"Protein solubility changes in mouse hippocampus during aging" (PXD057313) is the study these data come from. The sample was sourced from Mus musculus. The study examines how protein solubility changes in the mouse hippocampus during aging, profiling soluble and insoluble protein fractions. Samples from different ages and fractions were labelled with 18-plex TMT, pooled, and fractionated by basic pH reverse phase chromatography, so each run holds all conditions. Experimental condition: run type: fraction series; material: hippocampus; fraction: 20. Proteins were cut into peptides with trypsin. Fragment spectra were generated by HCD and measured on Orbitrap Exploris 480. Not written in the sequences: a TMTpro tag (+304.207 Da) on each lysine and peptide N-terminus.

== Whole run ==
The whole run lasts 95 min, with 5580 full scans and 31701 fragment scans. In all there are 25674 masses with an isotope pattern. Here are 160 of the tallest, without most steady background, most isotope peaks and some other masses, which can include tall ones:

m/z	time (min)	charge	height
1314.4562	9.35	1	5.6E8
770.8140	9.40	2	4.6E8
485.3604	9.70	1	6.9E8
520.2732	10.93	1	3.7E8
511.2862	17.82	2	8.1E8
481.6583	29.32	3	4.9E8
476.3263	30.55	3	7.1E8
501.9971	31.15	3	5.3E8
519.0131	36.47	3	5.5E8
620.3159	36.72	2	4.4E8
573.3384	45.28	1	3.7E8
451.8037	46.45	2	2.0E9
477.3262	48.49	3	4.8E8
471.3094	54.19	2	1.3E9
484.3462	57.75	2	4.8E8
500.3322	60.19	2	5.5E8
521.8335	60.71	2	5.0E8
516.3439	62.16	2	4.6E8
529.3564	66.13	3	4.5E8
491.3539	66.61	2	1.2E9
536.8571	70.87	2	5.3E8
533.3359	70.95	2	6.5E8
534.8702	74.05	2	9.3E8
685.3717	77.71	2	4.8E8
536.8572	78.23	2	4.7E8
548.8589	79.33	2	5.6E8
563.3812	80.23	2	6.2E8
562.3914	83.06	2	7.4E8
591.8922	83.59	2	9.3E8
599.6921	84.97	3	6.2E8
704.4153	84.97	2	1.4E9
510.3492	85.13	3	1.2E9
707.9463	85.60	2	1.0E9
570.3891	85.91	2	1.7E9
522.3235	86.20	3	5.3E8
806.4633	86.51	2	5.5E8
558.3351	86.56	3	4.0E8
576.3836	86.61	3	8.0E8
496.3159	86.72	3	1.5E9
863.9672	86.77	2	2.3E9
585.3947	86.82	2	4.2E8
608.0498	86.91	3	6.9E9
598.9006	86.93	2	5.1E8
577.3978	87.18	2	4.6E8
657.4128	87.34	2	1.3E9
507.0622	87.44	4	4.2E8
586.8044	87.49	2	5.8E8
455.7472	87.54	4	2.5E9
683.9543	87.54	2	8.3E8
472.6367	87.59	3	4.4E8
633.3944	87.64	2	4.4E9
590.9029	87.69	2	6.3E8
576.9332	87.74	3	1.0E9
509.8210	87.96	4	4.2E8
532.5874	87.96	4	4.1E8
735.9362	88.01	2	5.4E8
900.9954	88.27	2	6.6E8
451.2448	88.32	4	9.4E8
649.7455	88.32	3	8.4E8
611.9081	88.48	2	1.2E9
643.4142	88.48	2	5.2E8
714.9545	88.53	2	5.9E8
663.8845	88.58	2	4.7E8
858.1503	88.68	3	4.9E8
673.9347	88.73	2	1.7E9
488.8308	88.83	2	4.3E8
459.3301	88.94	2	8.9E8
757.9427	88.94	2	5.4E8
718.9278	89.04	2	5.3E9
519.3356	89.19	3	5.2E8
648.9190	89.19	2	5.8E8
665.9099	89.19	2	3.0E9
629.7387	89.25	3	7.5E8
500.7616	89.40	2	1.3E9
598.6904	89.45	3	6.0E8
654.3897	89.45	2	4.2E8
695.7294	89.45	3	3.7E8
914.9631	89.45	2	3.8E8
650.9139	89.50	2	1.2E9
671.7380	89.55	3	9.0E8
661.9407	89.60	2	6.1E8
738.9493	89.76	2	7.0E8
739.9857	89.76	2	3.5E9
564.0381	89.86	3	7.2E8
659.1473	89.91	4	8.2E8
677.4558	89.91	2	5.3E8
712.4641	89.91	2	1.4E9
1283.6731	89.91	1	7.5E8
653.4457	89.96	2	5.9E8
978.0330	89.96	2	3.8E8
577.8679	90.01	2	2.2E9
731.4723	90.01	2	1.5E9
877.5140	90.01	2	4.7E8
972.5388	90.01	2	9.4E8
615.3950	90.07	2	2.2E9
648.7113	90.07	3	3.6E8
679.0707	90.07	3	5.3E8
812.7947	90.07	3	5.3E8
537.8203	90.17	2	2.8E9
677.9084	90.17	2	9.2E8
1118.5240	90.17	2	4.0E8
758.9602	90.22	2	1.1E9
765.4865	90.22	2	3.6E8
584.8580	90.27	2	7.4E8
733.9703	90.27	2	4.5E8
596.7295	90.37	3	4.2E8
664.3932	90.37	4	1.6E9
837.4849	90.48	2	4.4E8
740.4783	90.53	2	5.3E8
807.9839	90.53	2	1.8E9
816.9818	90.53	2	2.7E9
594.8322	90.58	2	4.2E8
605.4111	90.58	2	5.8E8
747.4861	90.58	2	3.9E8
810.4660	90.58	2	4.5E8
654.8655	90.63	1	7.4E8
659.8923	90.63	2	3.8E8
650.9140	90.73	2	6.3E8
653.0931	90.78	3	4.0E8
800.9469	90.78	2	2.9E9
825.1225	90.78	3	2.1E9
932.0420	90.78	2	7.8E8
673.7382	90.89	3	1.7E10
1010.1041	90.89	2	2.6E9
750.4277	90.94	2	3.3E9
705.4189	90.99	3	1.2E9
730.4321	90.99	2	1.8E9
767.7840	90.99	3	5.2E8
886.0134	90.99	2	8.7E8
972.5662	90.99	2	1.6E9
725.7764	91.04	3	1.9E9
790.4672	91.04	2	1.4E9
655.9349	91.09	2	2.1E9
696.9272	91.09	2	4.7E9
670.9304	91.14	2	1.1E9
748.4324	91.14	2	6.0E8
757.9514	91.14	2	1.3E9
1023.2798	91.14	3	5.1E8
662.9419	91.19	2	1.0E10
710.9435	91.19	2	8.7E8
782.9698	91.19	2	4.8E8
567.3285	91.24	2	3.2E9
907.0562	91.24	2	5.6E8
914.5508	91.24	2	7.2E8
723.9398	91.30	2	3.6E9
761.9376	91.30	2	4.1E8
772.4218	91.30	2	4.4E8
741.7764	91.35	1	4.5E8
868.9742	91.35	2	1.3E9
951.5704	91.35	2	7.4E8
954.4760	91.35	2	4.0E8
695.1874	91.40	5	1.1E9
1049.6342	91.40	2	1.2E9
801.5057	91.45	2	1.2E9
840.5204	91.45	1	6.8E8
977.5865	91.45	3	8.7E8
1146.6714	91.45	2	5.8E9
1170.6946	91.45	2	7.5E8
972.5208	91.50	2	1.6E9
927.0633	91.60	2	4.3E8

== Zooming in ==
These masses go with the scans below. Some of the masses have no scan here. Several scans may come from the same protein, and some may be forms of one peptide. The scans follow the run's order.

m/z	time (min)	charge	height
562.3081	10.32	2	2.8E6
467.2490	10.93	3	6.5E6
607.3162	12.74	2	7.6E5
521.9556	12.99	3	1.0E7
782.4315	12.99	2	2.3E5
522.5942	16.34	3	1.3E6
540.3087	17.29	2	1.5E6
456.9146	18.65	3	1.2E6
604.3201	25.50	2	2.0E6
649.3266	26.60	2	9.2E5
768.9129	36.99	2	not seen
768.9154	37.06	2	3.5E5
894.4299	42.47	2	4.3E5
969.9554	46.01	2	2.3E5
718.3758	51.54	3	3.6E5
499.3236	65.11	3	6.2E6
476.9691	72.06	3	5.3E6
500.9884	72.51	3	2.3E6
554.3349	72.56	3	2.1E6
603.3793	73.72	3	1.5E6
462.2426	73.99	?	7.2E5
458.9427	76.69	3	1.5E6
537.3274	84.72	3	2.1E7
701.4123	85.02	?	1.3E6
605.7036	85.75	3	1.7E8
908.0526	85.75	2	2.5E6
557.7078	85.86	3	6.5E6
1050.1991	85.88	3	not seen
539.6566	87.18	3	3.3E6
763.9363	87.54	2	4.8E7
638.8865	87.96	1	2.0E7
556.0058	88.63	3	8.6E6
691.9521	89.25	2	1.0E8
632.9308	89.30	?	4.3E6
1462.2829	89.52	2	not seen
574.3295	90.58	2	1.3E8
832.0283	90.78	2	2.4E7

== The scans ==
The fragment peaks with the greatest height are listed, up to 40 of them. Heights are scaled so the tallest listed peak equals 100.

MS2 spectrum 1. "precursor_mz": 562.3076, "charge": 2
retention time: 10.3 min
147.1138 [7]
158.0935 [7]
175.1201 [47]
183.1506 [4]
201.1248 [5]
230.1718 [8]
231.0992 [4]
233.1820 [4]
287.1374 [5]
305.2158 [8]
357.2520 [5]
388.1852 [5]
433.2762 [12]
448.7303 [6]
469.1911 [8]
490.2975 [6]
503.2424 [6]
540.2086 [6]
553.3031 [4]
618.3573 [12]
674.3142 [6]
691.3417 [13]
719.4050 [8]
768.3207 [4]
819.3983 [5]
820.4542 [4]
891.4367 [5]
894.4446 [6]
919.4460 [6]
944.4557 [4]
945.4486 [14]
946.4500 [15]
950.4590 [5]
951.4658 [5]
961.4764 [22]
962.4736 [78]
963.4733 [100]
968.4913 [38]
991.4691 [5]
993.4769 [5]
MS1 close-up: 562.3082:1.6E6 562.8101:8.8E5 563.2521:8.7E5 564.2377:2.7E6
Sequences that fit:
  QGAGTTER: 99%
Annotation: 158.0935 (y1-NH3); 175.1201 (y1); 287.1374 (y2-NH3); 305.2158 (whole tag); 388.1852 (y3-NH3); 433.2762 (b1); 490.2975 (b2); 553.3031 (precursor-H2O²⁺); 618.3573 (b4); 674.3142 (y7-NH3); 691.3417 (y7); 719.4050 (b5); 820.4542 (b6)

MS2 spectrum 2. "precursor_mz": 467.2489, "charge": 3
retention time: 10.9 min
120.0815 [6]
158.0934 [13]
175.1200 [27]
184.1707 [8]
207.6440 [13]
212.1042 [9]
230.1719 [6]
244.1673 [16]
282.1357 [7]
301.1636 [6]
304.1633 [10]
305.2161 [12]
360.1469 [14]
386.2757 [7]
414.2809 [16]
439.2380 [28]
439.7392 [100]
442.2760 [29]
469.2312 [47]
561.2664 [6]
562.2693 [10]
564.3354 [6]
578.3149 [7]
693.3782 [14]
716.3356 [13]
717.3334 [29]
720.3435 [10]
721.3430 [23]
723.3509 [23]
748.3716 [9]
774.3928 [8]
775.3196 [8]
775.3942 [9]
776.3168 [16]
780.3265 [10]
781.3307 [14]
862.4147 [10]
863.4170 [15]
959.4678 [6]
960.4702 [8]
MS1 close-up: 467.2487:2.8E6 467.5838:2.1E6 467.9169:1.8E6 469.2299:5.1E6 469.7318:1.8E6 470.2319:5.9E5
Sequences that fit:
  HPNSVQEER: 98%
Annotation: 158.0934 (y1-NH3); 175.1200 (y1); 304.1633 (y2); 305.2161 (whole tag); 414.2809 (a1); 442.2760 (b1); 561.2664 (y4)

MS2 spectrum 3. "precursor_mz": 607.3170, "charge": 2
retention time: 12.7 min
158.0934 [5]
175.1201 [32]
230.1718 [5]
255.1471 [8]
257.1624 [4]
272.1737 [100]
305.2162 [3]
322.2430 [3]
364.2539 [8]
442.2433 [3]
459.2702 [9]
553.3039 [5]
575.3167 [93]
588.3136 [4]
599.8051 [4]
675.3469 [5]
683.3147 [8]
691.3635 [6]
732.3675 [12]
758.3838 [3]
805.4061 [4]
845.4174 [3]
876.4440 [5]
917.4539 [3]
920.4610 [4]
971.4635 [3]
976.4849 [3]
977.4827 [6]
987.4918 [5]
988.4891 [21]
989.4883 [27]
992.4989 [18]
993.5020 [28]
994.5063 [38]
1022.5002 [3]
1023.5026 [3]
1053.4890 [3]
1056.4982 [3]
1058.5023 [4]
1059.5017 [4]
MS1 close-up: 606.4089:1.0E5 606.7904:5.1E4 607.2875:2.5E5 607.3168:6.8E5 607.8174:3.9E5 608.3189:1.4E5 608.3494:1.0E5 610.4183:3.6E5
Sequences that fit:
  SM(ox)SENAVR: 90%
Annotation: 158.0934 (y1-NH3); 175.1201 (y1); 257.1624 (y2-NH3); 305.2162 (whole tag); 364.2539 (a1); 442.2433 (y4-NH3); 459.2702 (y4); 575.3167 (precursor-CH4SO²⁺); 588.3136 (y5); 675.3469 (y6); 758.3838 (y7-CH4SO); 805.4061 (b5-CH4SO); 876.4440 (b6-CH4SO)

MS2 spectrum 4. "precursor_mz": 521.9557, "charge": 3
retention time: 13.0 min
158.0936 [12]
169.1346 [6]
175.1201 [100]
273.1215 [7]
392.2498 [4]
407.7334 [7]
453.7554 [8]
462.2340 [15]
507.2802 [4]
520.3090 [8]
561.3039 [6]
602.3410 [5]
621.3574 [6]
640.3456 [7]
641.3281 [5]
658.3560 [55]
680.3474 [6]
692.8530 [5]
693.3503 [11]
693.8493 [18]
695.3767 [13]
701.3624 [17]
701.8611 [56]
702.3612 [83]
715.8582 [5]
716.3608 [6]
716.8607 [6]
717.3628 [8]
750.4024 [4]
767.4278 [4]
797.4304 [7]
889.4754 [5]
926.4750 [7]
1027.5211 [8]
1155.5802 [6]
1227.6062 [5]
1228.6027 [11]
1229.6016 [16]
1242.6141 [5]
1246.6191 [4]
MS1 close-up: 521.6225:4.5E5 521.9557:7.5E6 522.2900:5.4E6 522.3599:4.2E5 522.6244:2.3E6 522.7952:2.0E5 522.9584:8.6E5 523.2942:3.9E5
Sequences that fit:
  SQTERPVTADR: 99%
Annotation: 158.0936 (y1-NH3); 175.1201 (y1); 273.1215 (y2-NH3); 392.2498 (b1); 407.7334 (y7²⁺); 453.7554 (b5²⁺); 462.2340 (y4); 520.3090 (b2); 561.3039 (y5); 602.3410 (b8²⁺); 621.3574 (b3); 640.3456 (y6-H2O); 641.3281 (y6-NH3); 658.3560 (y6); 695.3767 (b10²⁺); 750.4024 (b4); 797.4304 (y7-NH3); 889.4754 (b5-NH3); 926.4750 (y8-NH3); 1027.5211 (y9-NH3); 1155.5802 (y10-NH3)

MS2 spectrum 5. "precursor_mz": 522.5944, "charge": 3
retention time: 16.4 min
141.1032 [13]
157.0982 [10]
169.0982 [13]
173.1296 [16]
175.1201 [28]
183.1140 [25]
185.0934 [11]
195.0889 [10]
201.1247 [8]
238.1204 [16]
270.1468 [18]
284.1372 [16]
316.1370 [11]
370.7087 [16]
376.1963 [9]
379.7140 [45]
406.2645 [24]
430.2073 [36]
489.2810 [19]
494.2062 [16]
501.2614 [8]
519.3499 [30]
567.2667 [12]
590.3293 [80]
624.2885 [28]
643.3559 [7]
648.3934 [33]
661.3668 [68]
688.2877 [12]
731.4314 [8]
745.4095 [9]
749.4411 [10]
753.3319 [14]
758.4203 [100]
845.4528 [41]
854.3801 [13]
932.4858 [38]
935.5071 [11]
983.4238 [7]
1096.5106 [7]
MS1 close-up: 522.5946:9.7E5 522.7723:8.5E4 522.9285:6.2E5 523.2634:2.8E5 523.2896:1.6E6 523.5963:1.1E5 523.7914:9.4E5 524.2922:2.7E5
Sequences that fit:
  TLETEGHGM(ox)DR: 99%
Annotation: 175.1201 (y1); 284.1372 (y5-CH4SO²⁺); 316.1370 (y5²⁺); 406.2645 (b1); 430.2073 (y4-CH4SO); 494.2062 (y4); 501.2614 (precursor-CH4SO³⁺); 519.3499 (b2); 567.2667 (y5-CH4SO); 624.2885 (y6-CH4SO); 648.3934 (b3); 688.2877 (y6); 731.4314 (b4-H2O); 749.4411 (b4); 753.3319 (y7-CH4SO); 854.3801 (y8-CH4SO); 935.5071 (b6); 983.4238 (y9-CH4SO); 1096.5106 (y10-CH4SO)

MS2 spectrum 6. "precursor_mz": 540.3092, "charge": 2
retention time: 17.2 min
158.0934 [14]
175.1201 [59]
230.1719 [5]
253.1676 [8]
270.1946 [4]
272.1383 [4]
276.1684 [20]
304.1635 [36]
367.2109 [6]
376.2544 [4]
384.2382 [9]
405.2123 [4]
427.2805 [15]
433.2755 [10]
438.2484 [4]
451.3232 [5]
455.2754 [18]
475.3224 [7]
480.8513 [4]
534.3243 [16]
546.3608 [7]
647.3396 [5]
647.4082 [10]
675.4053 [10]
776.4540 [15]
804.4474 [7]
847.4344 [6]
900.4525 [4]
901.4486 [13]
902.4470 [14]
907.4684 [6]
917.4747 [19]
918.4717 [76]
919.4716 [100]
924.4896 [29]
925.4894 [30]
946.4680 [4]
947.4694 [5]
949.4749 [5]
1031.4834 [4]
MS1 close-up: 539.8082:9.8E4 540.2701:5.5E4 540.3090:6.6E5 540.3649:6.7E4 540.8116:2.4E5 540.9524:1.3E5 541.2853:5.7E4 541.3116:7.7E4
Sequences that fit:
  AVAEETR: 99%
Annotation: 158.0934 (y1-NH3); 175.1201 (y1); 276.1684 (y2); 376.2544 (b1); 405.2123 (y3); 475.3224 (b2); 546.3608 (b3); 647.4082 (a4); 675.4053 (b4); 776.4540 (a5); 804.4474 (b5)

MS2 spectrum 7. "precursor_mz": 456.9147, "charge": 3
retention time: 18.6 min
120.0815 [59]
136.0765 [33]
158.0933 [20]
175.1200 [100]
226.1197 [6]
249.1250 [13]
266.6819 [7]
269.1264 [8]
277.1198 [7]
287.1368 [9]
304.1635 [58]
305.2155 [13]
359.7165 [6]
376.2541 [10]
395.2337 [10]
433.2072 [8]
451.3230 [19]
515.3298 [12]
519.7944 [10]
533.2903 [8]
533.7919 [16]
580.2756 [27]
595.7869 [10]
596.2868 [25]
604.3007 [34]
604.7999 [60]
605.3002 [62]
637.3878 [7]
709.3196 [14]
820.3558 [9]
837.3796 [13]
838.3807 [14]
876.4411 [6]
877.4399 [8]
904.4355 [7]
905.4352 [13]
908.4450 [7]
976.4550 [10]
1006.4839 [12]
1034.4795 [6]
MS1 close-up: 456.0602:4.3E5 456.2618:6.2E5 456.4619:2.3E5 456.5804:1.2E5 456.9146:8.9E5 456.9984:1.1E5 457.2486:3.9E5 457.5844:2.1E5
Sequences that fit:
  ARQEFEER: 99%
Annotation: 120.0815 (immonium F); 158.0933 (y1-NH3); 175.1200 (y1); 249.1250 (int(EF-CO)); 266.6819 (b2²⁺); 277.1198 (int(EF)); 287.1368 (y2-NH3); 304.1635 (y2); 305.2155 (whole tag); 376.2541 (b1); 395.2337 (b4²⁺); 433.2072 (y3); 515.3298 (b2-NH3); 533.2903 (b6²⁺); 580.2756 (y4); 709.3196 (y5); 820.3558 (y6-NH3); 837.3796 (y6); 976.4550 (y7-NH3)

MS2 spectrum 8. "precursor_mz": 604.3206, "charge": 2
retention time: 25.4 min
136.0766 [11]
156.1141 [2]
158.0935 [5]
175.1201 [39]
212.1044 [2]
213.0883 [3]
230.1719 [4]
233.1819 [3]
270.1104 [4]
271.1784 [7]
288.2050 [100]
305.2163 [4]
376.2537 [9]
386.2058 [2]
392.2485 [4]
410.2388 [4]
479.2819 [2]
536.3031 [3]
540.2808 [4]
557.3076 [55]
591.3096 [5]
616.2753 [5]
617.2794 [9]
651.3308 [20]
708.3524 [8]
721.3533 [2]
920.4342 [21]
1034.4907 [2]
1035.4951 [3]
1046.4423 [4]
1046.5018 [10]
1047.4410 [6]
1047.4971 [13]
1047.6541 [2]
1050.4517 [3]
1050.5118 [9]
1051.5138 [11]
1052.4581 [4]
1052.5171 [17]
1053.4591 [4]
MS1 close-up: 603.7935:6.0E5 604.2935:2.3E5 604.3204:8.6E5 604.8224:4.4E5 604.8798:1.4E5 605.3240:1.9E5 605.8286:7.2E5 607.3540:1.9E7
Sequences that fit:
  SSGDGPDLR: 99%
Annotation: 158.0935 (y1-NH3); 175.1201 (y1); 213.0883 (int(PD)); 270.1104 (int(DGP)); 271.1784 (y2-NH3); 288.2050 (y2); 305.2163 (whole tag); 386.2058 (y3-NH3); 392.2485 (b1); 479.2819 (b2); 536.3031 (b3); 540.2808 (y5-NH3); 557.3076 (y5); 651.3308 (b4); 708.3524 (b5); 920.4342 (b7)

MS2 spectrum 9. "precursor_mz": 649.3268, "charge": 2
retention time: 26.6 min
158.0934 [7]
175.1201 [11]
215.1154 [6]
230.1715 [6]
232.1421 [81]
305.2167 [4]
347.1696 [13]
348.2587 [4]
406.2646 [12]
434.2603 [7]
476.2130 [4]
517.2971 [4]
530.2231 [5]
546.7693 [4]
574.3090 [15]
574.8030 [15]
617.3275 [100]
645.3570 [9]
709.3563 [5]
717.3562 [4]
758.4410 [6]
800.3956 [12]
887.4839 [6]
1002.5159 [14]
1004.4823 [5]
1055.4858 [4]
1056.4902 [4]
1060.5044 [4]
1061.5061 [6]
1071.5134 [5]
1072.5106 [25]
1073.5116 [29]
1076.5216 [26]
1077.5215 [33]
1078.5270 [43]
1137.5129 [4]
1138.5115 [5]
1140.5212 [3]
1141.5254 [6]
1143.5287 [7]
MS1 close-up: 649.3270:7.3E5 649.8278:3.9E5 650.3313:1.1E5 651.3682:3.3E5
Sequences that fit:
  EM(ox)QLEDGR: 99%
Annotation: 158.0934 (y1-NH3); 175.1201 (y1); 215.1154 (y2-NH3); 232.1421 (y2); 305.2167 (whole tag); 347.1696 (y3); 406.2646 (a1); 434.2603 (b1); 476.2130 (y4); 517.2971 (b2-CH4SO); 617.3275 (precursor-CH4SO²⁺); 645.3570 (b3-CH4SO); 709.3563 (b3); 717.3562 (y6); 758.4410 (b4-CH4SO); 800.3956 (y7-CH4SO); 887.4839 (b5-CH4SO); 1002.5159 (b6-CH4SO)

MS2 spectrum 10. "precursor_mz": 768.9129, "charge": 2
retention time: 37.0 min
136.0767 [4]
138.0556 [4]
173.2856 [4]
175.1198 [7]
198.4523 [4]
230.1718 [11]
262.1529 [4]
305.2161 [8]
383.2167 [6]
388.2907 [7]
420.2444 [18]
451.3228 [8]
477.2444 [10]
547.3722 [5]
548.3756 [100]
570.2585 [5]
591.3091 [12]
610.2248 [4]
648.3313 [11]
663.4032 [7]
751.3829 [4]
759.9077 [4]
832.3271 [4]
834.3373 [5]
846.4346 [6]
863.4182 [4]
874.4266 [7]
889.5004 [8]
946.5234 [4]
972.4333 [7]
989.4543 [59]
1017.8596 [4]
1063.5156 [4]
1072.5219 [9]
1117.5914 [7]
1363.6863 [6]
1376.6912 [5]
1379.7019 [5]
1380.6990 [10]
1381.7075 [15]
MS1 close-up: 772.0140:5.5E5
Sequences that fit:
  DGNGPEDPK: 98%
Annotation: 305.2161 (whole tag); 420.2444 (b1); 451.3228 (y1); 548.3756 (y2); 591.3091 (b3); 648.3313 (b4); 663.4032 (y3); 759.9077 (precursor-H2O²⁺); 846.4346 (a6); 874.4266 (b6); 889.5004 (y5); 946.5234 (y6); 972.4333 (b7-NH3); 989.4543 (b7); 1117.5914 (y8)

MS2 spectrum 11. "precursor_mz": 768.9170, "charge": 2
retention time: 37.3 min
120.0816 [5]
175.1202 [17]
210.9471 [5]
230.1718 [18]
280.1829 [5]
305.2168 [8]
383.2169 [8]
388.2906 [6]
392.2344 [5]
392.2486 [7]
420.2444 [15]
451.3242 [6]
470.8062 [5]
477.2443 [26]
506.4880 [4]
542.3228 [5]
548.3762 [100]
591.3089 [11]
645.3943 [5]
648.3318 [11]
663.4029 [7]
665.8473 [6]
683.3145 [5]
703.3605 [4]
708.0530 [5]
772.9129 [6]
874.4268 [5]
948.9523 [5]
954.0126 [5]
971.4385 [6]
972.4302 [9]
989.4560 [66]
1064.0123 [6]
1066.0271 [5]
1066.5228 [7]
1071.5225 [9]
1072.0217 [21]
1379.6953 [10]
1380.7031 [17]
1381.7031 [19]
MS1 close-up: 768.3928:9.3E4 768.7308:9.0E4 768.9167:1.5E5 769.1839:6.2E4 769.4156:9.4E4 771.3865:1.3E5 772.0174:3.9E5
Same precursor as scan 10 and at about the same time. The peaks in common include that scan's b1, b3, b4, b6, b7, y1, y2 and y3.
Sequences that fit:
  DGNGPEDPK: 99%
Annotation: 305.2168 (whole tag); 392.2486 (a1); 420.2444 (b1); 451.3242 (y1); 548.3762 (y2); 591.3089 (b3); 645.3943 (y3-H2O); 648.3318 (b4); 663.4029 (y3); 874.4268 (b6); 971.4385 (b7-H2O); 972.4302 (b7-NH3); 989.4560 (b7)

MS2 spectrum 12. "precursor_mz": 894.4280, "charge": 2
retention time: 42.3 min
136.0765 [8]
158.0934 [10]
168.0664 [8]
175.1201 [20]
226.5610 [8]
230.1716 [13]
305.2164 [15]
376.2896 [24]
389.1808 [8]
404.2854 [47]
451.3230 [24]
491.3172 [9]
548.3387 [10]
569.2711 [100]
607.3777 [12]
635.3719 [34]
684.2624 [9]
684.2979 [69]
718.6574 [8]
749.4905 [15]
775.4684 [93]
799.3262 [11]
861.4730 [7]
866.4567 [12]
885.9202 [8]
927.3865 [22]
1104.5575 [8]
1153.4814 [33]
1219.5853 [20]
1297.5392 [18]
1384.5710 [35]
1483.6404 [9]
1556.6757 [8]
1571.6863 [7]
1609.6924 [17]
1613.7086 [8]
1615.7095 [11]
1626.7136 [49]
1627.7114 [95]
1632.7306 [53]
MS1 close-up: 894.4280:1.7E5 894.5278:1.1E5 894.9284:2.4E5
Sequences that fit:
  VSGSPEQDDYSSGR: 99%
Annotation: 136.0765 (immonium Y); 158.0934 (y1-NH3); 175.1201 (y1); 305.2164 (whole tag); 376.2896 (a1); 389.1808 (y4-NH3); 404.2854 (b1); 491.3172 (b2); 548.3387 (b3); 569.2711 (y5); 607.3777 (a4); 635.3719 (b4); 684.2979 (y6); 799.3262 (y7); 861.4730 (b6); 885.9202 (precursor-NH3²⁺); 927.3865 (y8); 1104.5575 (b8); 1153.4814 (y10); 1219.5853 (b9); 1297.5392 (y12); 1384.5710 (y13)

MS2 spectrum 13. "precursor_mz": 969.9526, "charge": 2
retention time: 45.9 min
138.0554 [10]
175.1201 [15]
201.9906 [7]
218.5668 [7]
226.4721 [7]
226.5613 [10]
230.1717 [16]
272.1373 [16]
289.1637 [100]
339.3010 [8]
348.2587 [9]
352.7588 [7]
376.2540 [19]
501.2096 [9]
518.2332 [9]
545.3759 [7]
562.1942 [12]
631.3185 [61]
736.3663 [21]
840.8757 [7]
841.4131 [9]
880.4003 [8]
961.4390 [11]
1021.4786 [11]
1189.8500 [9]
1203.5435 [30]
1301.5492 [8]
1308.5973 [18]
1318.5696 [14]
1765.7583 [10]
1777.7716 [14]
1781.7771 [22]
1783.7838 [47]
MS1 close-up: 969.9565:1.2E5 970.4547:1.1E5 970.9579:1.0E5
Sequences that fit:
  ANMDNGNATDINDNR: 99%
Annotation: 175.1201 (y1); 272.1373 (y2-NH3); 289.1637 (y2); 348.2587 (a1); 376.2540 (b1); 501.2096 (y4-NH3); 518.2332 (y4); 631.3185 (y5); 736.3663 (b4); 961.4390 (precursor-NH3²⁺); 1021.4786 (b7); 1203.5435 (y11); 1301.5492 (y12-NH3); 1308.5973 (b10); 1318.5696 (y12)

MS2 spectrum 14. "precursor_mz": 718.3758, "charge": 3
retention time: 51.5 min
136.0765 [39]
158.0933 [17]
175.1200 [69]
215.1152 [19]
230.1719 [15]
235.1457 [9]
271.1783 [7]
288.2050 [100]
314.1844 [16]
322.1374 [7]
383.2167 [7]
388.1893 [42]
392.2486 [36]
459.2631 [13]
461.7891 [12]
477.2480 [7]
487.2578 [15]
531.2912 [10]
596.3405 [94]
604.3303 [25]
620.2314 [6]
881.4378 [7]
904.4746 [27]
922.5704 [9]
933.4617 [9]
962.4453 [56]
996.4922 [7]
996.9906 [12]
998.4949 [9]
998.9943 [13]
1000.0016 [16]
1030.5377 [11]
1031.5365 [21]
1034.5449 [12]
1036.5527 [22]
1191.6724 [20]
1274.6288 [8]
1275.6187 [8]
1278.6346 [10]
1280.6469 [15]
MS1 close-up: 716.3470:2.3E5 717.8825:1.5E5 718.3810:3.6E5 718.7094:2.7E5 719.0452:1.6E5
Sequences that fit:
  SPDNEDPGDSKDIR: 90%
Annotation: 158.0933 (y1-NH3); 175.1200 (y1); 271.1783 (y2-NH3); 288.2050 (y2); 392.2486 (b1); 461.7891 (y5²⁺); 596.3405 (y8²⁺); 604.3303 (b3); 881.4378 (y13²⁺); 904.4746 (int(PGDSKD)); 922.5704 (y5); 933.4617 (b12²⁺); 962.4453 (b6); 1191.6724 (y8)

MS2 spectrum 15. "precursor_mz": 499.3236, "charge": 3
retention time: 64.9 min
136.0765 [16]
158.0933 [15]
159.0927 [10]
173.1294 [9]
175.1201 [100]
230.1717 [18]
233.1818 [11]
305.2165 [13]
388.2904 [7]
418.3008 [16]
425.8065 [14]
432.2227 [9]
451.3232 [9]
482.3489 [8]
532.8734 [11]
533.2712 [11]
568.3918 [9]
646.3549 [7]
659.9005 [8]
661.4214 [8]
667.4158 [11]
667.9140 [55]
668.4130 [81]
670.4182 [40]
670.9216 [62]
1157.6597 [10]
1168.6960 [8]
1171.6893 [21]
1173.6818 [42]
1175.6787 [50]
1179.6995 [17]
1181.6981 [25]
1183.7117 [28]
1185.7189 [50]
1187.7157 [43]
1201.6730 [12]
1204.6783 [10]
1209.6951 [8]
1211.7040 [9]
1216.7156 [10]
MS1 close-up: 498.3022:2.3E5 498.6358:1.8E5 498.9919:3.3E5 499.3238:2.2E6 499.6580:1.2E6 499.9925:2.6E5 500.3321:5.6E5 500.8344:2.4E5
Sequences that fit:
  LKITAADR: 99%
Annotation: 158.0933 (y1-NH3); 175.1201 (y1); 305.2165 (whole tag); 418.3008 (b1); 425.8065 (b2²⁺); 432.2227 (y4); 482.3489 (b3²⁺); 532.8734 (b4²⁺); 533.2712 (y5); 568.3918 (b5²⁺); 646.3549 (y6); 661.4214 (b7²⁺)

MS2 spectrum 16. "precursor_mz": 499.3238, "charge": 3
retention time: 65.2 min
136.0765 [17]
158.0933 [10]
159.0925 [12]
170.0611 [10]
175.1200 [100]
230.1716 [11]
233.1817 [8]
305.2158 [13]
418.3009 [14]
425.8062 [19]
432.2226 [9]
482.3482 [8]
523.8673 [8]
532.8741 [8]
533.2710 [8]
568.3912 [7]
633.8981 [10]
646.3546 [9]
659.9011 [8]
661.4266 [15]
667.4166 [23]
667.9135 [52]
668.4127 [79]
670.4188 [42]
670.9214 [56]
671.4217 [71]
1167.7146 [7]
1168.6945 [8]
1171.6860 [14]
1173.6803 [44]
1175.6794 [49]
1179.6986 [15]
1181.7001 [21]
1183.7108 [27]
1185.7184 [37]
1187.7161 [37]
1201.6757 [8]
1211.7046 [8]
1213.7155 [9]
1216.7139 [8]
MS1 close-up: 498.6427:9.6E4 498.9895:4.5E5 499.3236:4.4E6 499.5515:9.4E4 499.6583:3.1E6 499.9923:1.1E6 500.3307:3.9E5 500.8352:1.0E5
Same precursor as scan 15 and at about the same time. Recurring here: that scan's b3²⁺, b4²⁺, b5²⁺, b7²⁺, y1, y4, y5 and y6.
Sequences that fit:
  LKITAADR: 99%
Annotation: 158.0933 (y1-NH3); 175.1200 (y1); 305.2158 (whole tag); 418.3009 (b1); 425.8062 (b2²⁺); 432.2226 (y4); 482.3482 (b3²⁺); 523.8673 (b4-H2O²⁺); 532.8741 (b4²⁺); 533.2710 (y5); 568.3912 (b5²⁺); 646.3546 (y6); 661.4266 (b7²⁺)

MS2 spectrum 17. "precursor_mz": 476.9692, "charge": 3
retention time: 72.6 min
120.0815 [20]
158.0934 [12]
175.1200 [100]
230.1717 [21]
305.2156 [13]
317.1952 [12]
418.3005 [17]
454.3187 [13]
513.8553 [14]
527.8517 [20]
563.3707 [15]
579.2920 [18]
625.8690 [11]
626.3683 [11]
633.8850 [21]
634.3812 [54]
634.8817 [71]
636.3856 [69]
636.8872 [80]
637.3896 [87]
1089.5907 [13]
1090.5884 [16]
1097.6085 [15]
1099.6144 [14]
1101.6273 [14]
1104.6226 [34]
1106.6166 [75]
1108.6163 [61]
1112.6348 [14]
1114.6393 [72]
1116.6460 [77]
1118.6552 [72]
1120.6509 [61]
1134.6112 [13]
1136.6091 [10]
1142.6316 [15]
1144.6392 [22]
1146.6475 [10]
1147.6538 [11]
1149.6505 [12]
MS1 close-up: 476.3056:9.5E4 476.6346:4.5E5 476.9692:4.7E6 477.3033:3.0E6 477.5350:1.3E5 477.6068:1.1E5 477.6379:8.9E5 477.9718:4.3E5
Sequences that fit:
  LKGFAER: 99%
Annotation: 120.0815 (immonium F); 158.0934 (y1-NH3); 175.1200 (y1); 305.2156 (whole tag); 418.3005 (b1); 454.3187 (b3²⁺); 527.8517 (b4²⁺); 563.3707 (b5²⁺); 579.2920 (y5)

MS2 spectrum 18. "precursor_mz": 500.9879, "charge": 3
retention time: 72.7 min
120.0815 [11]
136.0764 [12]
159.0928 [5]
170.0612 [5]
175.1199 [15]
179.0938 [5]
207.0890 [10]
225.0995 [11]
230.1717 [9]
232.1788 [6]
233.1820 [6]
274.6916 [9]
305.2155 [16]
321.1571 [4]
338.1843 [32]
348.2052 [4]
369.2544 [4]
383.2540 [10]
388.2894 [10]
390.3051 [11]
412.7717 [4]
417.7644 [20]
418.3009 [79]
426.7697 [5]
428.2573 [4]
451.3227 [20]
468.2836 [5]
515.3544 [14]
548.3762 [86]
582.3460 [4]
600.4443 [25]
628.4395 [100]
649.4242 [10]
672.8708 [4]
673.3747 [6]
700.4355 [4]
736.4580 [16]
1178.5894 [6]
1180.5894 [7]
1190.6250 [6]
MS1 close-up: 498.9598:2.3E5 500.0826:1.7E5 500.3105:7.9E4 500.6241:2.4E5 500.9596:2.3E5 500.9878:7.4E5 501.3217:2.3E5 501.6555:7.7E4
Sequences that fit:
  LPLHSTPK: 99%
Annotation: 207.0890 (int(HS-H2O)); 225.0995 (int(HS)); 274.6916 (y2²⁺); 305.2155 (whole tag); 338.1843 (int(LHS)); 348.2052 (int(PLH)); 383.2540 (b4²⁺); 390.3051 (a1); 417.7644 (b5-H2O²⁺); 418.3009 (b1); 426.7697 (b5²⁺); 428.2573 (y5-H2O²⁺); 451.3227 (y1); 468.2836 (b6-H2O²⁺); 515.3544 (b2); 548.3762 (y2); 600.4443 (a3); 628.4395 (b3); 649.4242 (y3); 736.4580 (y4)

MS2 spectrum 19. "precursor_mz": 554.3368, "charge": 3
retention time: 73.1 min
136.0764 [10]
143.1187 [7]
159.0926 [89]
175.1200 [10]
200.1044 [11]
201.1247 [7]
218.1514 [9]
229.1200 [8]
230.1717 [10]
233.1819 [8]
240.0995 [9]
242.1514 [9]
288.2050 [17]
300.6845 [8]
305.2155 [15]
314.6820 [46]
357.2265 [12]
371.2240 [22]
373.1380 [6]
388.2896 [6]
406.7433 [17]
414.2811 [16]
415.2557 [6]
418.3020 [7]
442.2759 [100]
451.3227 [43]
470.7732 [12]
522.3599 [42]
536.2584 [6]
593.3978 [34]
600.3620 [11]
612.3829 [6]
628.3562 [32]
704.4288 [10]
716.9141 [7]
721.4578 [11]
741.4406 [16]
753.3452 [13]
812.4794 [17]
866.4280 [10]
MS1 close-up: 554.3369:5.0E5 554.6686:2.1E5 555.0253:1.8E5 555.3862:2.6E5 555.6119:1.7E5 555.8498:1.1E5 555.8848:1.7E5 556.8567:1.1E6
Sequences that fit:
  HWLAQQAAK: 99%
Annotation: 159.0926 (immonium W); 200.1044 (int(AQ)); 305.2155 (whole tag); 314.6820 (b2²⁺); 371.2240 (b3²⁺); 406.7433 (b4²⁺); 414.2811 (a1); 442.2759 (b1); 451.3227 (y1); 470.7732 (b5²⁺); 522.3599 (y2); 593.3978 (y3); 600.3620 (a2); 628.3562 (b2); 704.4288 (y4-NH3); 721.4578 (y4); 741.4406 (b3); 812.4794 (b4)

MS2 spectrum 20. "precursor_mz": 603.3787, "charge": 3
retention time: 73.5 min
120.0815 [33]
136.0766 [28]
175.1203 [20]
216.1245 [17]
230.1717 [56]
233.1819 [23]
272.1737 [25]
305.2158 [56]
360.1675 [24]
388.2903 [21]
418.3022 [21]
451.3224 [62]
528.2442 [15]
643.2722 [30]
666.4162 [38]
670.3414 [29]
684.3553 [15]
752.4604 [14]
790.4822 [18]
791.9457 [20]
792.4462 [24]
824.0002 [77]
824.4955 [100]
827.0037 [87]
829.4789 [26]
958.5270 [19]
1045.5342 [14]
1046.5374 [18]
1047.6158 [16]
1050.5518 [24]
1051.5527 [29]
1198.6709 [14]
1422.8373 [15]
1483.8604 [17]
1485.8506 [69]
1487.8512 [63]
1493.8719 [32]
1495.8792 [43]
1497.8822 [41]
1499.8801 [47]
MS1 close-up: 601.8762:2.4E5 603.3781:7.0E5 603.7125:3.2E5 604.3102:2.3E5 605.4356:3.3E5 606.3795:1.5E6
Sequences that fit:
  LKEYSQK: 90%
Annotation: 136.0766 (immonium Y); 305.2158 (whole tag); 418.3022 (b1); 451.3224 (y1); 666.4162 (y3); 829.4789 (y4); 958.5270 (y5)

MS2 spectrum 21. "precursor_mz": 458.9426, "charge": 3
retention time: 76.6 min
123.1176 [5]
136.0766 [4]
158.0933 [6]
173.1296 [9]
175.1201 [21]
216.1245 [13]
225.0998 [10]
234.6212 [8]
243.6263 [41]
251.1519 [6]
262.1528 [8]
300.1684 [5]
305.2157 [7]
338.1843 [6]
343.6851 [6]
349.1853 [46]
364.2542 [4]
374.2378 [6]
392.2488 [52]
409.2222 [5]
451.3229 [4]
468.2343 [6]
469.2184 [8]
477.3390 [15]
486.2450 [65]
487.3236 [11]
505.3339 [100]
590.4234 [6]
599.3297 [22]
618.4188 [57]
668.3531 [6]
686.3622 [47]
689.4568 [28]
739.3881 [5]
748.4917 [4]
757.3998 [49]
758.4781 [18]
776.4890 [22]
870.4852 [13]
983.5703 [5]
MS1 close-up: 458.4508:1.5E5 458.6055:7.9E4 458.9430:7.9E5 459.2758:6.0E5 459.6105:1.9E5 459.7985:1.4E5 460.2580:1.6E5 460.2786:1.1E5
Sequences that fit:
  SLLASLHSSR: 99%
Annotation: 158.0933 (y1-NH3); 175.1201 (y1); 225.0998 (int(HS)); 234.6212 (y4-H2O²⁺); 243.6263 (y4²⁺); 251.1519 (int(LH)); 262.1528 (y2); 300.1684 (y5²⁺); 305.2157 (whole tag); 338.1843 (int(SLH)); 343.6851 (y6²⁺); 349.1853 (y3); 364.2542 (a1); 392.2488 (b1); 409.2222 (int(ASLH)); 468.2343 (y4-H2O); 469.2184 (y4-NH3); 477.3390 (a2); 486.2450 (y4); 487.3236 (b2-H2O); 505.3339 (b2); 590.4234 (a3); 599.3297 (y5); 618.4188 (b3); 668.3531 (y6-H2O); 686.3622 (y6); 689.4568 (b4); 739.3881 (y7-H2O); 748.4917 (a5); 757.3998 (y7); 758.4781 (b5-H2O); 776.4890 (b5); 870.4852 (y8); 983.5703 (y9)

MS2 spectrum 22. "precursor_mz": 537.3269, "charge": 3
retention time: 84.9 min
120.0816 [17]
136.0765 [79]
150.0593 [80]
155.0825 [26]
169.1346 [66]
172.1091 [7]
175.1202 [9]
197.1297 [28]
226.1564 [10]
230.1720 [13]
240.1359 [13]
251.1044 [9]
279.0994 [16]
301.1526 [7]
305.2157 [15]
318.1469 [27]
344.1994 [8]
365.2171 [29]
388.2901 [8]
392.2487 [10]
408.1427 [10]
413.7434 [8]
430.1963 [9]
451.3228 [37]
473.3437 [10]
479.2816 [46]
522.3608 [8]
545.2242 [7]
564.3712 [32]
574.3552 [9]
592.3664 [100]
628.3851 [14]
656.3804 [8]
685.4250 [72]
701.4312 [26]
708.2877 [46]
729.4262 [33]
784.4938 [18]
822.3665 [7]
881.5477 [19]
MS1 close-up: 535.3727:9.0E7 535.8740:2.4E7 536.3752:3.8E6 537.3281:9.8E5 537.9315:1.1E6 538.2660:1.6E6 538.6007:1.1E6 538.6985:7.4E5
Sequences that fit:
  SSLHPVFSK: 99%
Annotation: 120.0816 (immonium F); 169.1346 (int(PV-CO)); 197.1297 (int(PV)); 305.2157 (whole tag); 344.1994 (int(PVF)); 365.2171 (b4²⁺); 392.2487 (b1); 413.7434 (b5²⁺); 451.3228 (y1); 479.2816 (b2); 564.3712 (a3); 574.3552 (b3-H2O); 592.3664 (b3); 685.4250 (y3); 701.4312 (a4); 729.4262 (b4); 784.4938 (y4); 881.5477 (y5)

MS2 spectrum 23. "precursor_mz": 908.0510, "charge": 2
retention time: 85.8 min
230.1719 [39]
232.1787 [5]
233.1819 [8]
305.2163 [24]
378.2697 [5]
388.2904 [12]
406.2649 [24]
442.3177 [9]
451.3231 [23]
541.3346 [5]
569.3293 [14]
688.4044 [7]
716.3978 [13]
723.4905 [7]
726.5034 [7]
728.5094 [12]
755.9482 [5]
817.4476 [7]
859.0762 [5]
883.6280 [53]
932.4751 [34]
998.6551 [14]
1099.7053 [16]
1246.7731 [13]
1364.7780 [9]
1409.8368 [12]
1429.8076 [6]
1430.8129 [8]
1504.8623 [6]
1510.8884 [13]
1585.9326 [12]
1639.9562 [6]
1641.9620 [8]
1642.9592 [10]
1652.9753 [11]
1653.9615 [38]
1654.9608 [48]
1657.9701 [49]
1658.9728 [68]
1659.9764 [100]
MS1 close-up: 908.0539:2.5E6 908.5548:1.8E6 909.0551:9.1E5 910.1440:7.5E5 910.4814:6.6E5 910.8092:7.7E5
Sequences that fit:
  TYFTDKK: 99%
Annotation: 305.2163 (whole tag); 378.2697 (a1); 406.2649 (b1); 451.3231 (y1); 541.3346 (a2); 569.3293 (b2); 688.4044 (a3); 716.3978 (b3); 817.4476 (b4); 883.6280 (y2); 932.4751 (b5); 998.6551 (y3); 1099.7053 (y4); 1246.7731 (y5); 1364.7780 (b6); 1409.8368 (y6)

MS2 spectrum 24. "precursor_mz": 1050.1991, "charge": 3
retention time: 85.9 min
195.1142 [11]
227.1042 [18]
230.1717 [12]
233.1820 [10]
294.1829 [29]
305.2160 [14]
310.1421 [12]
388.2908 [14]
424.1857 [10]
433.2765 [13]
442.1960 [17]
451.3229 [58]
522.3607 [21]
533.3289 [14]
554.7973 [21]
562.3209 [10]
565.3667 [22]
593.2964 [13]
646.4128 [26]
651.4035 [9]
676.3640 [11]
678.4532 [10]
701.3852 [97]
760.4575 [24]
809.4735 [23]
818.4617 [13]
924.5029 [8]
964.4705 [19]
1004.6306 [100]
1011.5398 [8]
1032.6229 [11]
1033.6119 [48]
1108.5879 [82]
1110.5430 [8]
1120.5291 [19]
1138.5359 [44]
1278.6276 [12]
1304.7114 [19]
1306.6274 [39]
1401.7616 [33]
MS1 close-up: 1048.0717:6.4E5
Sequences that fit:
  QENSSNSSPAPETNPPVPSDGTEAK: 99%
Annotation: 195.1142 (int(PP)); 227.1042 (int(PE)); 294.1829 (int(PPV)); 305.2160 (whole tag); 433.2765 (b1); 442.1960 (int(PETN)); 451.3229 (y1); 522.3607 (y2); 554.7973 (y8²⁺); 562.3209 (b2); 593.2964 (int(PPVPSD)); 651.4035 (y3); 676.3640 (b3); 701.3852 (y11²⁺); 809.4735 (y5); 924.5029 (y6); 964.4705 (b6); 1011.5398 (y7); 1108.5879 (y8); 1110.5430 (a8); 1120.5291 (b8-H2O); 1138.5359 (b8); 1278.6276 (a10); 1304.7114 (y10); 1306.6274 (b10); 1401.7616 (y11)

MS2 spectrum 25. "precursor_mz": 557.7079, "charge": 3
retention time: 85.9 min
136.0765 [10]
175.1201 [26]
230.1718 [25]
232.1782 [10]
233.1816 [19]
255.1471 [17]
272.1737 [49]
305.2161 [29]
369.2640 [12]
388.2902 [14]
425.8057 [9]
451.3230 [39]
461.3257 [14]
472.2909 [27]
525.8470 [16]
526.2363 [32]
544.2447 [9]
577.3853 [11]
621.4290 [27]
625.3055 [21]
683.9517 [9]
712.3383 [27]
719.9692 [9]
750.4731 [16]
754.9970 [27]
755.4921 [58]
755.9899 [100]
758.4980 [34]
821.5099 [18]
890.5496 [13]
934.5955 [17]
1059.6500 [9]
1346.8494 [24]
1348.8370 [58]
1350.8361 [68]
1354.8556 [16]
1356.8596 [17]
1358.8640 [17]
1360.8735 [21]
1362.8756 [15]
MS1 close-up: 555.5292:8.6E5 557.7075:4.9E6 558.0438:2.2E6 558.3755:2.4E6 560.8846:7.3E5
Sequences that fit:
  KLAEAVK: 60%
  KIAEAVK: 35%
Mass alone cannot separate the I and L versions.
Annotation for the leading candidate: 305.2161 (whole tag); 369.2640 (b1²⁺); 425.8057 (b2²⁺); 451.3230 (y1); 461.3257 (b3²⁺); 525.8470 (b4²⁺); 621.4290 (y3); 750.4731 (y4); 821.5099 (y5); 934.5955 (y6)

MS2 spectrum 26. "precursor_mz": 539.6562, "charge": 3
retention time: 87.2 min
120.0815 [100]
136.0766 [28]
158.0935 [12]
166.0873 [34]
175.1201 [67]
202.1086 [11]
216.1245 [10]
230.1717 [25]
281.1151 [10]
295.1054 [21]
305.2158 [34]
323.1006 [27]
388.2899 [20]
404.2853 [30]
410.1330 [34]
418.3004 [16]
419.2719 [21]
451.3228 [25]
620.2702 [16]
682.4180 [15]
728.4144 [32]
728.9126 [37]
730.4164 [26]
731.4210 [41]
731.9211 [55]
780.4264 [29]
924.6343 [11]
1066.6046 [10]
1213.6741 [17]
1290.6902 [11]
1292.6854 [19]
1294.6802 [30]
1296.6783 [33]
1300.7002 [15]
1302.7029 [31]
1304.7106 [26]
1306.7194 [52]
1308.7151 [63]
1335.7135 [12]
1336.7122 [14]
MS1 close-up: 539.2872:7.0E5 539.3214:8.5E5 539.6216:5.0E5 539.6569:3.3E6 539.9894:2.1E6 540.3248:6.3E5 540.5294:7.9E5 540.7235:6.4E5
Sequences that fit:
  VFNDMKVR: 98%
Annotation: 120.0815 (immonium F); 158.0935 (y1-NH3); 175.1201 (y1); 305.2158 (whole tag); 404.2853 (b1); 419.2719 (y4²⁺); 780.4264 (b4); 1066.6046 (y6); 1213.6741 (y7)

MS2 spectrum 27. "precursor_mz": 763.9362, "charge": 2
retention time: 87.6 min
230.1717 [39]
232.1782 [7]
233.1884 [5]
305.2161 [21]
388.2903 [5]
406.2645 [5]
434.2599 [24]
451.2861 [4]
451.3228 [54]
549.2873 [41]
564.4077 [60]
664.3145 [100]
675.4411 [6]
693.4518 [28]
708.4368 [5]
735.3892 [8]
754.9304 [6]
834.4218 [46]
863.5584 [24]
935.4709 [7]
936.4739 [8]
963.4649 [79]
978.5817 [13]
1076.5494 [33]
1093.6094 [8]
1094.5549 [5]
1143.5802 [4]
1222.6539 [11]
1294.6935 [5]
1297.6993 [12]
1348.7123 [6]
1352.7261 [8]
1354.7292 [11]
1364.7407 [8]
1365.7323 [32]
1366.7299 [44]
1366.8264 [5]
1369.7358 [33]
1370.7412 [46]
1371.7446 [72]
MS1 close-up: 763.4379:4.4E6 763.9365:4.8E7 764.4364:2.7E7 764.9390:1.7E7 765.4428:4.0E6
Sequences that fit:
  EDDVAELK: 99%
Annotation: 305.2161 (whole tag); 406.2645 (a1); 434.2599 (b1); 451.3228 (y1); 549.2873 (b2); 564.4077 (y2); 664.3145 (b3); 675.4411 (y3-H2O); 693.4518 (y3); 754.9304 (precursor-H2O²⁺); 834.4218 (b5); 863.5584 (y5); 935.4709 (a6); 936.4739 (a6+i); 963.4649 (b6); 978.5817 (y6); 1076.5494 (b7); 1093.6094 (y7)

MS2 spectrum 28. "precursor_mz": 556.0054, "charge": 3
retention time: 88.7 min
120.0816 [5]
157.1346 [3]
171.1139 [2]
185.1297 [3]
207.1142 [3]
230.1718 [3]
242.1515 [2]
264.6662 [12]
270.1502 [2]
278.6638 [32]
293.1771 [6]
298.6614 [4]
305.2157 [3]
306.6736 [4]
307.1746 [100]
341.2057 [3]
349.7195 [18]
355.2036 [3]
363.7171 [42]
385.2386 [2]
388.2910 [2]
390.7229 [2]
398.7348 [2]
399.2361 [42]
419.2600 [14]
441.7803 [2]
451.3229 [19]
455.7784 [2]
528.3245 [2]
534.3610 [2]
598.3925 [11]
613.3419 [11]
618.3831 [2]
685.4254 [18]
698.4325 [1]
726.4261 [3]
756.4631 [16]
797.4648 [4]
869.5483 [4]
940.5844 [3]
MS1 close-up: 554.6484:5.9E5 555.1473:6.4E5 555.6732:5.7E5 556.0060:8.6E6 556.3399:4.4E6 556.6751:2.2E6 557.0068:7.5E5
Sequences that fit:
  NHGLALASFK: 99%
Annotation: 120.0816 (immonium F); 157.1346 (int(LA-CO)); 171.1139 (int(GL)); 185.1297 (int(LA)); 242.1515 (int(GLA)); 270.1502 (b2-NH3²⁺); 278.6638 (b2²⁺); 298.6614 (b3-NH3²⁺); 305.2157 (whole tag); 307.1746 (b3²⁺); 355.2036 (b4-NH3²⁺); 363.7171 (b4²⁺); 390.7229 (b5-NH3²⁺); 399.2361 (b5²⁺); 419.2600 (b1); 451.3229 (y1); 455.7784 (b6²⁺); 528.3245 (a2); 598.3925 (y2); 613.3419 (b3); 685.4254 (y3); 698.4325 (a4); 726.4261 (b4); 756.4631 (y4); 797.4648 (b5); 869.5483 (y5); 940.5844 (y6)

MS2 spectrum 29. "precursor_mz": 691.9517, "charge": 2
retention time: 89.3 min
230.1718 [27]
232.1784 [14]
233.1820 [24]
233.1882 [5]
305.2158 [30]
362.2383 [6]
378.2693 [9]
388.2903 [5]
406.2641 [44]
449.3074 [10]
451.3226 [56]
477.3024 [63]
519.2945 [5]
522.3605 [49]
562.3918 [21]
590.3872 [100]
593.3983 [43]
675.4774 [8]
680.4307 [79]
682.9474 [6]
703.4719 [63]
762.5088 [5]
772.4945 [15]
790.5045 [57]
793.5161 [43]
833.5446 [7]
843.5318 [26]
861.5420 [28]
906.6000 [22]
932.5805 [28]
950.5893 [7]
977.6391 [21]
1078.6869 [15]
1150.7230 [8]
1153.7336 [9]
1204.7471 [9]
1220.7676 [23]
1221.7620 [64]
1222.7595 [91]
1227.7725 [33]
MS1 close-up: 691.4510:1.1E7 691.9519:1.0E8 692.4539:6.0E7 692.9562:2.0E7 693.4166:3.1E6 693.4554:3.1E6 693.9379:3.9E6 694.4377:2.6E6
Sequences that fit:
  TALLSAAK: 99%
Annotation: 305.2158 (whole tag); 378.2693 (a1); 406.2641 (b1); 449.3074 (a2); 451.3226 (y1); 477.3024 (b2); 522.3605 (y2); 562.3918 (a3); 590.3872 (b3); 593.3983 (y3); 675.4774 (a4); 680.4307 (y4); 682.9474 (precursor-H2O²⁺); 703.4719 (b4); 762.5088 (a5); 772.4945 (b5-H2O); 790.5045 (b5); 793.5161 (y5); 833.5446 (a6); 843.5318 (b6-H2O); 861.5420 (b6); 906.6000 (y6); 932.5805 (b7); 977.6391 (y7)

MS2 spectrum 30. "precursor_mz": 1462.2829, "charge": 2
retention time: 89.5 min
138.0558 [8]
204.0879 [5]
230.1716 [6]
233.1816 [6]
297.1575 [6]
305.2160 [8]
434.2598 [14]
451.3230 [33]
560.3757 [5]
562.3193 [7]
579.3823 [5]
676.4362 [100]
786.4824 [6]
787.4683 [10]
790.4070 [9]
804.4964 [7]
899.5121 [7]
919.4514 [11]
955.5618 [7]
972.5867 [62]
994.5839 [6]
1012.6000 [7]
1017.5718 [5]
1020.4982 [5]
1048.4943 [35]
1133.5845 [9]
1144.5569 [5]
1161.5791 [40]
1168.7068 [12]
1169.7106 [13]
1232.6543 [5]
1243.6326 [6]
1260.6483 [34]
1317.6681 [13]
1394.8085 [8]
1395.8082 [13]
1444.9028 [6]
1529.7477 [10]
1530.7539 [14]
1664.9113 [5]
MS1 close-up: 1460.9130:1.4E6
Sequences that fit:
  EQGGNEELVGPDPEPVPAQPQK: 99%
Annotation: 297.1575 (int(PAQ)); 305.2160 (whole tag); 434.2598 (b1); 451.3230 (y1); 562.3193 (b2); 579.3823 (y2); 676.4362 (y3); 786.4824 (y4-H2O); 787.4683 (y4-NH3); 790.4070 (b5); 804.4964 (y4); 919.4514 (b6); 955.5618 (y6-NH3); 972.5867 (y6); 1020.4982 (a7); 1048.4943 (b7); 1133.5845 (a8); 1144.5569 (b8-NH3); 1161.5791 (b8); 1168.7068 (y8); 1169.7106 (y8+i); 1232.6543 (a9); 1243.6326 (b9-NH3); 1260.6483 (b9); 1317.6681 (b10); 1394.8085 (y10); 1395.8082 (y10+i); 1529.7477 (b12); 1530.7539 (b12+i)

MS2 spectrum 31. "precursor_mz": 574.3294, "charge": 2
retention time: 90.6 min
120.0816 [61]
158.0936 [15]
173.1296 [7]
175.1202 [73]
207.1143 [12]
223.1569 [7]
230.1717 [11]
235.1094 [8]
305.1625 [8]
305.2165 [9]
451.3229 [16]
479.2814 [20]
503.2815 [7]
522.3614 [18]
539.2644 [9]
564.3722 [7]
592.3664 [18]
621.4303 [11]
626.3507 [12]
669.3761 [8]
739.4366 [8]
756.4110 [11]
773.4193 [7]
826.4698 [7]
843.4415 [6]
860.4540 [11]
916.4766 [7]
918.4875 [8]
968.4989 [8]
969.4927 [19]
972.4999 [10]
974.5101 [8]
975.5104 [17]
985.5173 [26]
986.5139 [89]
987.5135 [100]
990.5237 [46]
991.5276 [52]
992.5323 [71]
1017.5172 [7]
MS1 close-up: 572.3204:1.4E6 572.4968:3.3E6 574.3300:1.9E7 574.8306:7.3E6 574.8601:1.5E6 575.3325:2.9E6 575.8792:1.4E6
Sequences that fit:
  SSIFSFR: 95%
Annotation: 120.0816 (immonium F); 158.0936 (y1-NH3); 175.1202 (y1); 305.1625 (y2-NH3); 305.2165 (whole tag); 479.2814 (b2); 539.2644 (y4-NH3); 564.3722 (a3); 592.3664 (b3); 669.3761 (y5); 739.4366 (b4); 756.4110 (y6); 826.4698 (b5)

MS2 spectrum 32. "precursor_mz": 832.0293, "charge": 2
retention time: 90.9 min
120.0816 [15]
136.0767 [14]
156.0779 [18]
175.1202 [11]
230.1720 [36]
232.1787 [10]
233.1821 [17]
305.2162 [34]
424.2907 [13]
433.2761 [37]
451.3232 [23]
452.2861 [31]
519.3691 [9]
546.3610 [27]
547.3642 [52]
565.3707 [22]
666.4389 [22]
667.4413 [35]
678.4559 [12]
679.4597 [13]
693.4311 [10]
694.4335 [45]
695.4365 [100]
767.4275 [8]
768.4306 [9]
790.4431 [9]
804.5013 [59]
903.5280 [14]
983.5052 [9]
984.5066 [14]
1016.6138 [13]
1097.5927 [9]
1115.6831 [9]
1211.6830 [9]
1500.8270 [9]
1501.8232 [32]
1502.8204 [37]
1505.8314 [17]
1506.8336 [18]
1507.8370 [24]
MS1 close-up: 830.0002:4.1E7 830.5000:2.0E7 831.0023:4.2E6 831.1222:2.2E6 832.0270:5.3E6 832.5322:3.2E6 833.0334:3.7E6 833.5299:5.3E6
Sequences that fit:
  SLNGNLLVPK: 90%
Annotation: 305.2162 (whole tag); 451.3232 (y1); 790.4431 (b5); 903.5280 (b6); 1016.6138 (b7); 1115.6831 (b8)

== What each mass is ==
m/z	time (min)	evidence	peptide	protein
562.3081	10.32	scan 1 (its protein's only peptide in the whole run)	QGAGTTER	Sh3kbp1 (rests on one peptide)
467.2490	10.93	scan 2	HPNSVQEER	Nos1
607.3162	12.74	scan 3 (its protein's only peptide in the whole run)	SM(ox)SENAVR	Mff (rests on one peptide)
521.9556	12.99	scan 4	SQTERPVTADR	Sipa1l1
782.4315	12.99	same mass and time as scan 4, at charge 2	SQTERPVTADR	Sipa1l1
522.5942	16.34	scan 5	TLETEGHGM(ox)DR	Sipa1l1
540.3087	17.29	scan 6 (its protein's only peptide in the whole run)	AVAEETR	Piwil4 (or a close relative) (rests on one peptide)
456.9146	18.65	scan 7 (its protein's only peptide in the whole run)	ARQEFEER	Smc1a (rests on one peptide)
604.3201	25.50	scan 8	SSGDGPDLR	Nos1
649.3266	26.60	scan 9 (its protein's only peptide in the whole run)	EM(ox)QLEDGR	Vwa8 (rests on one peptide)
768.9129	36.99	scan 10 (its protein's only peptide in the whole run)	DGNGPEDPK	Ogfr (rests on one peptide)
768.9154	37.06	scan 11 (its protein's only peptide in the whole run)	DGNGPEDPK	Ogfr (rests on one peptide)
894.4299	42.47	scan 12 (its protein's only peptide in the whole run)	VSGSPEQDDYSSGR	Rbm45 (rests on one peptide)
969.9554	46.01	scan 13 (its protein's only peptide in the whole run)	ANMDNGNATDINDNR	Kif5a (rests on one peptide)
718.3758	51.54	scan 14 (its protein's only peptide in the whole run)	SPDNEDPGDSKDIR	Golph3l (rests on one peptide)
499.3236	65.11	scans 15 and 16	LKITAADR	Rap1gds1
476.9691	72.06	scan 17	LKGFAER	Celsr2 (or a close relative)
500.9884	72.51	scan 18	LPLHSTPK	Celsr2
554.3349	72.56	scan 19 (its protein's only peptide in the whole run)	HWLAQQAAK	Mrpl9 (rests on one peptide)
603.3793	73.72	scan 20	LKEYSQK	Ubr4
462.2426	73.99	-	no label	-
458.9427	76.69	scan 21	SLLASLHSSR	Ubr4
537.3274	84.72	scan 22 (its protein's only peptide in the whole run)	SSLHPVFSK	Cpne7 (rests on one peptide)
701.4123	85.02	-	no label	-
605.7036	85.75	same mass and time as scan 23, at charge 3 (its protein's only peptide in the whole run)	TYFTDKK	Canx (rests on one peptide)
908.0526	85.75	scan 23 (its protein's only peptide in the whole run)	TYFTDKK	Canx (rests on one peptide)
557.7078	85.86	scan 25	KLAEAVK (I or L uncertain)	Nos1 (or a close relative)
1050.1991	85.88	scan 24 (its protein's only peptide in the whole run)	QENSSNSSPAPETNPPVPSDGTEAK	Bcl7a (rests on one peptide)
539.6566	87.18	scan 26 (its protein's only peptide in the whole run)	VFNDMKVR	Cfl1 (or a close relative) (rests on one peptide)
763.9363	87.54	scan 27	EDDVAELK	Rap1gds1
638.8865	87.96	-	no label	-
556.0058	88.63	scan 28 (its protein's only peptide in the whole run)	NHGLALASFK	Tsen34 (rests on one peptide)
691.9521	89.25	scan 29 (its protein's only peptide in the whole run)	TALLSAAK	Dagla (rests on one peptide)
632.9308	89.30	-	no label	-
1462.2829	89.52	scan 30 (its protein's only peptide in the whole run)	EQGGNEELVGPDPEPVPAQPQK	Znf512 (rests on one peptide)
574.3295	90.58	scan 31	SSIFSFR	Scn8a
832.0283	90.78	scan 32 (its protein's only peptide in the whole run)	SLNGNLLVPK	Pcsk1 (rests on one peptide)

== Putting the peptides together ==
- Scans 2, 8 and 25: 3 peptides of Nitric oxide synthase 1 (Nos1, Q9Z0J4). These scans cover residues 733-739, 830-838 and 857-865 of its 1429 residues. 1 of the peptides could also come from a close relative.
- Scans 4 and 5: 2 peptides of Signal-induced proliferation-associated 1-like protein 1 (Sipa1l1, Q8C0T5). These scans cover residues 7-17 and 1355-1365 of its 1782 residues.
- Scans 15, 16 and 27: 2 peptides of Rap1 GTPase-GDP dissociation stimulator 1 (Rap1gds1, E9Q912). These scans cover residues 11-18 and 283-290 of its 607 residues.
- Scans 17 and 18: 2 peptides of Cadherin EGF LAG seven-pass G-type receptor 2 (Celsr2, Q9R0M0). These scans cover residues 2033-2039 and 2768-2775 of its 2919 residues. 1 of the peptides could also come from a close relative.
- Scans 20 and 21: 2 peptides of E3 ubiquitin-protein ligase UBR4 (Ubr4, A2AN08). These scans cover residues 2525-2534 and 3483-3489 of its 5180 residues.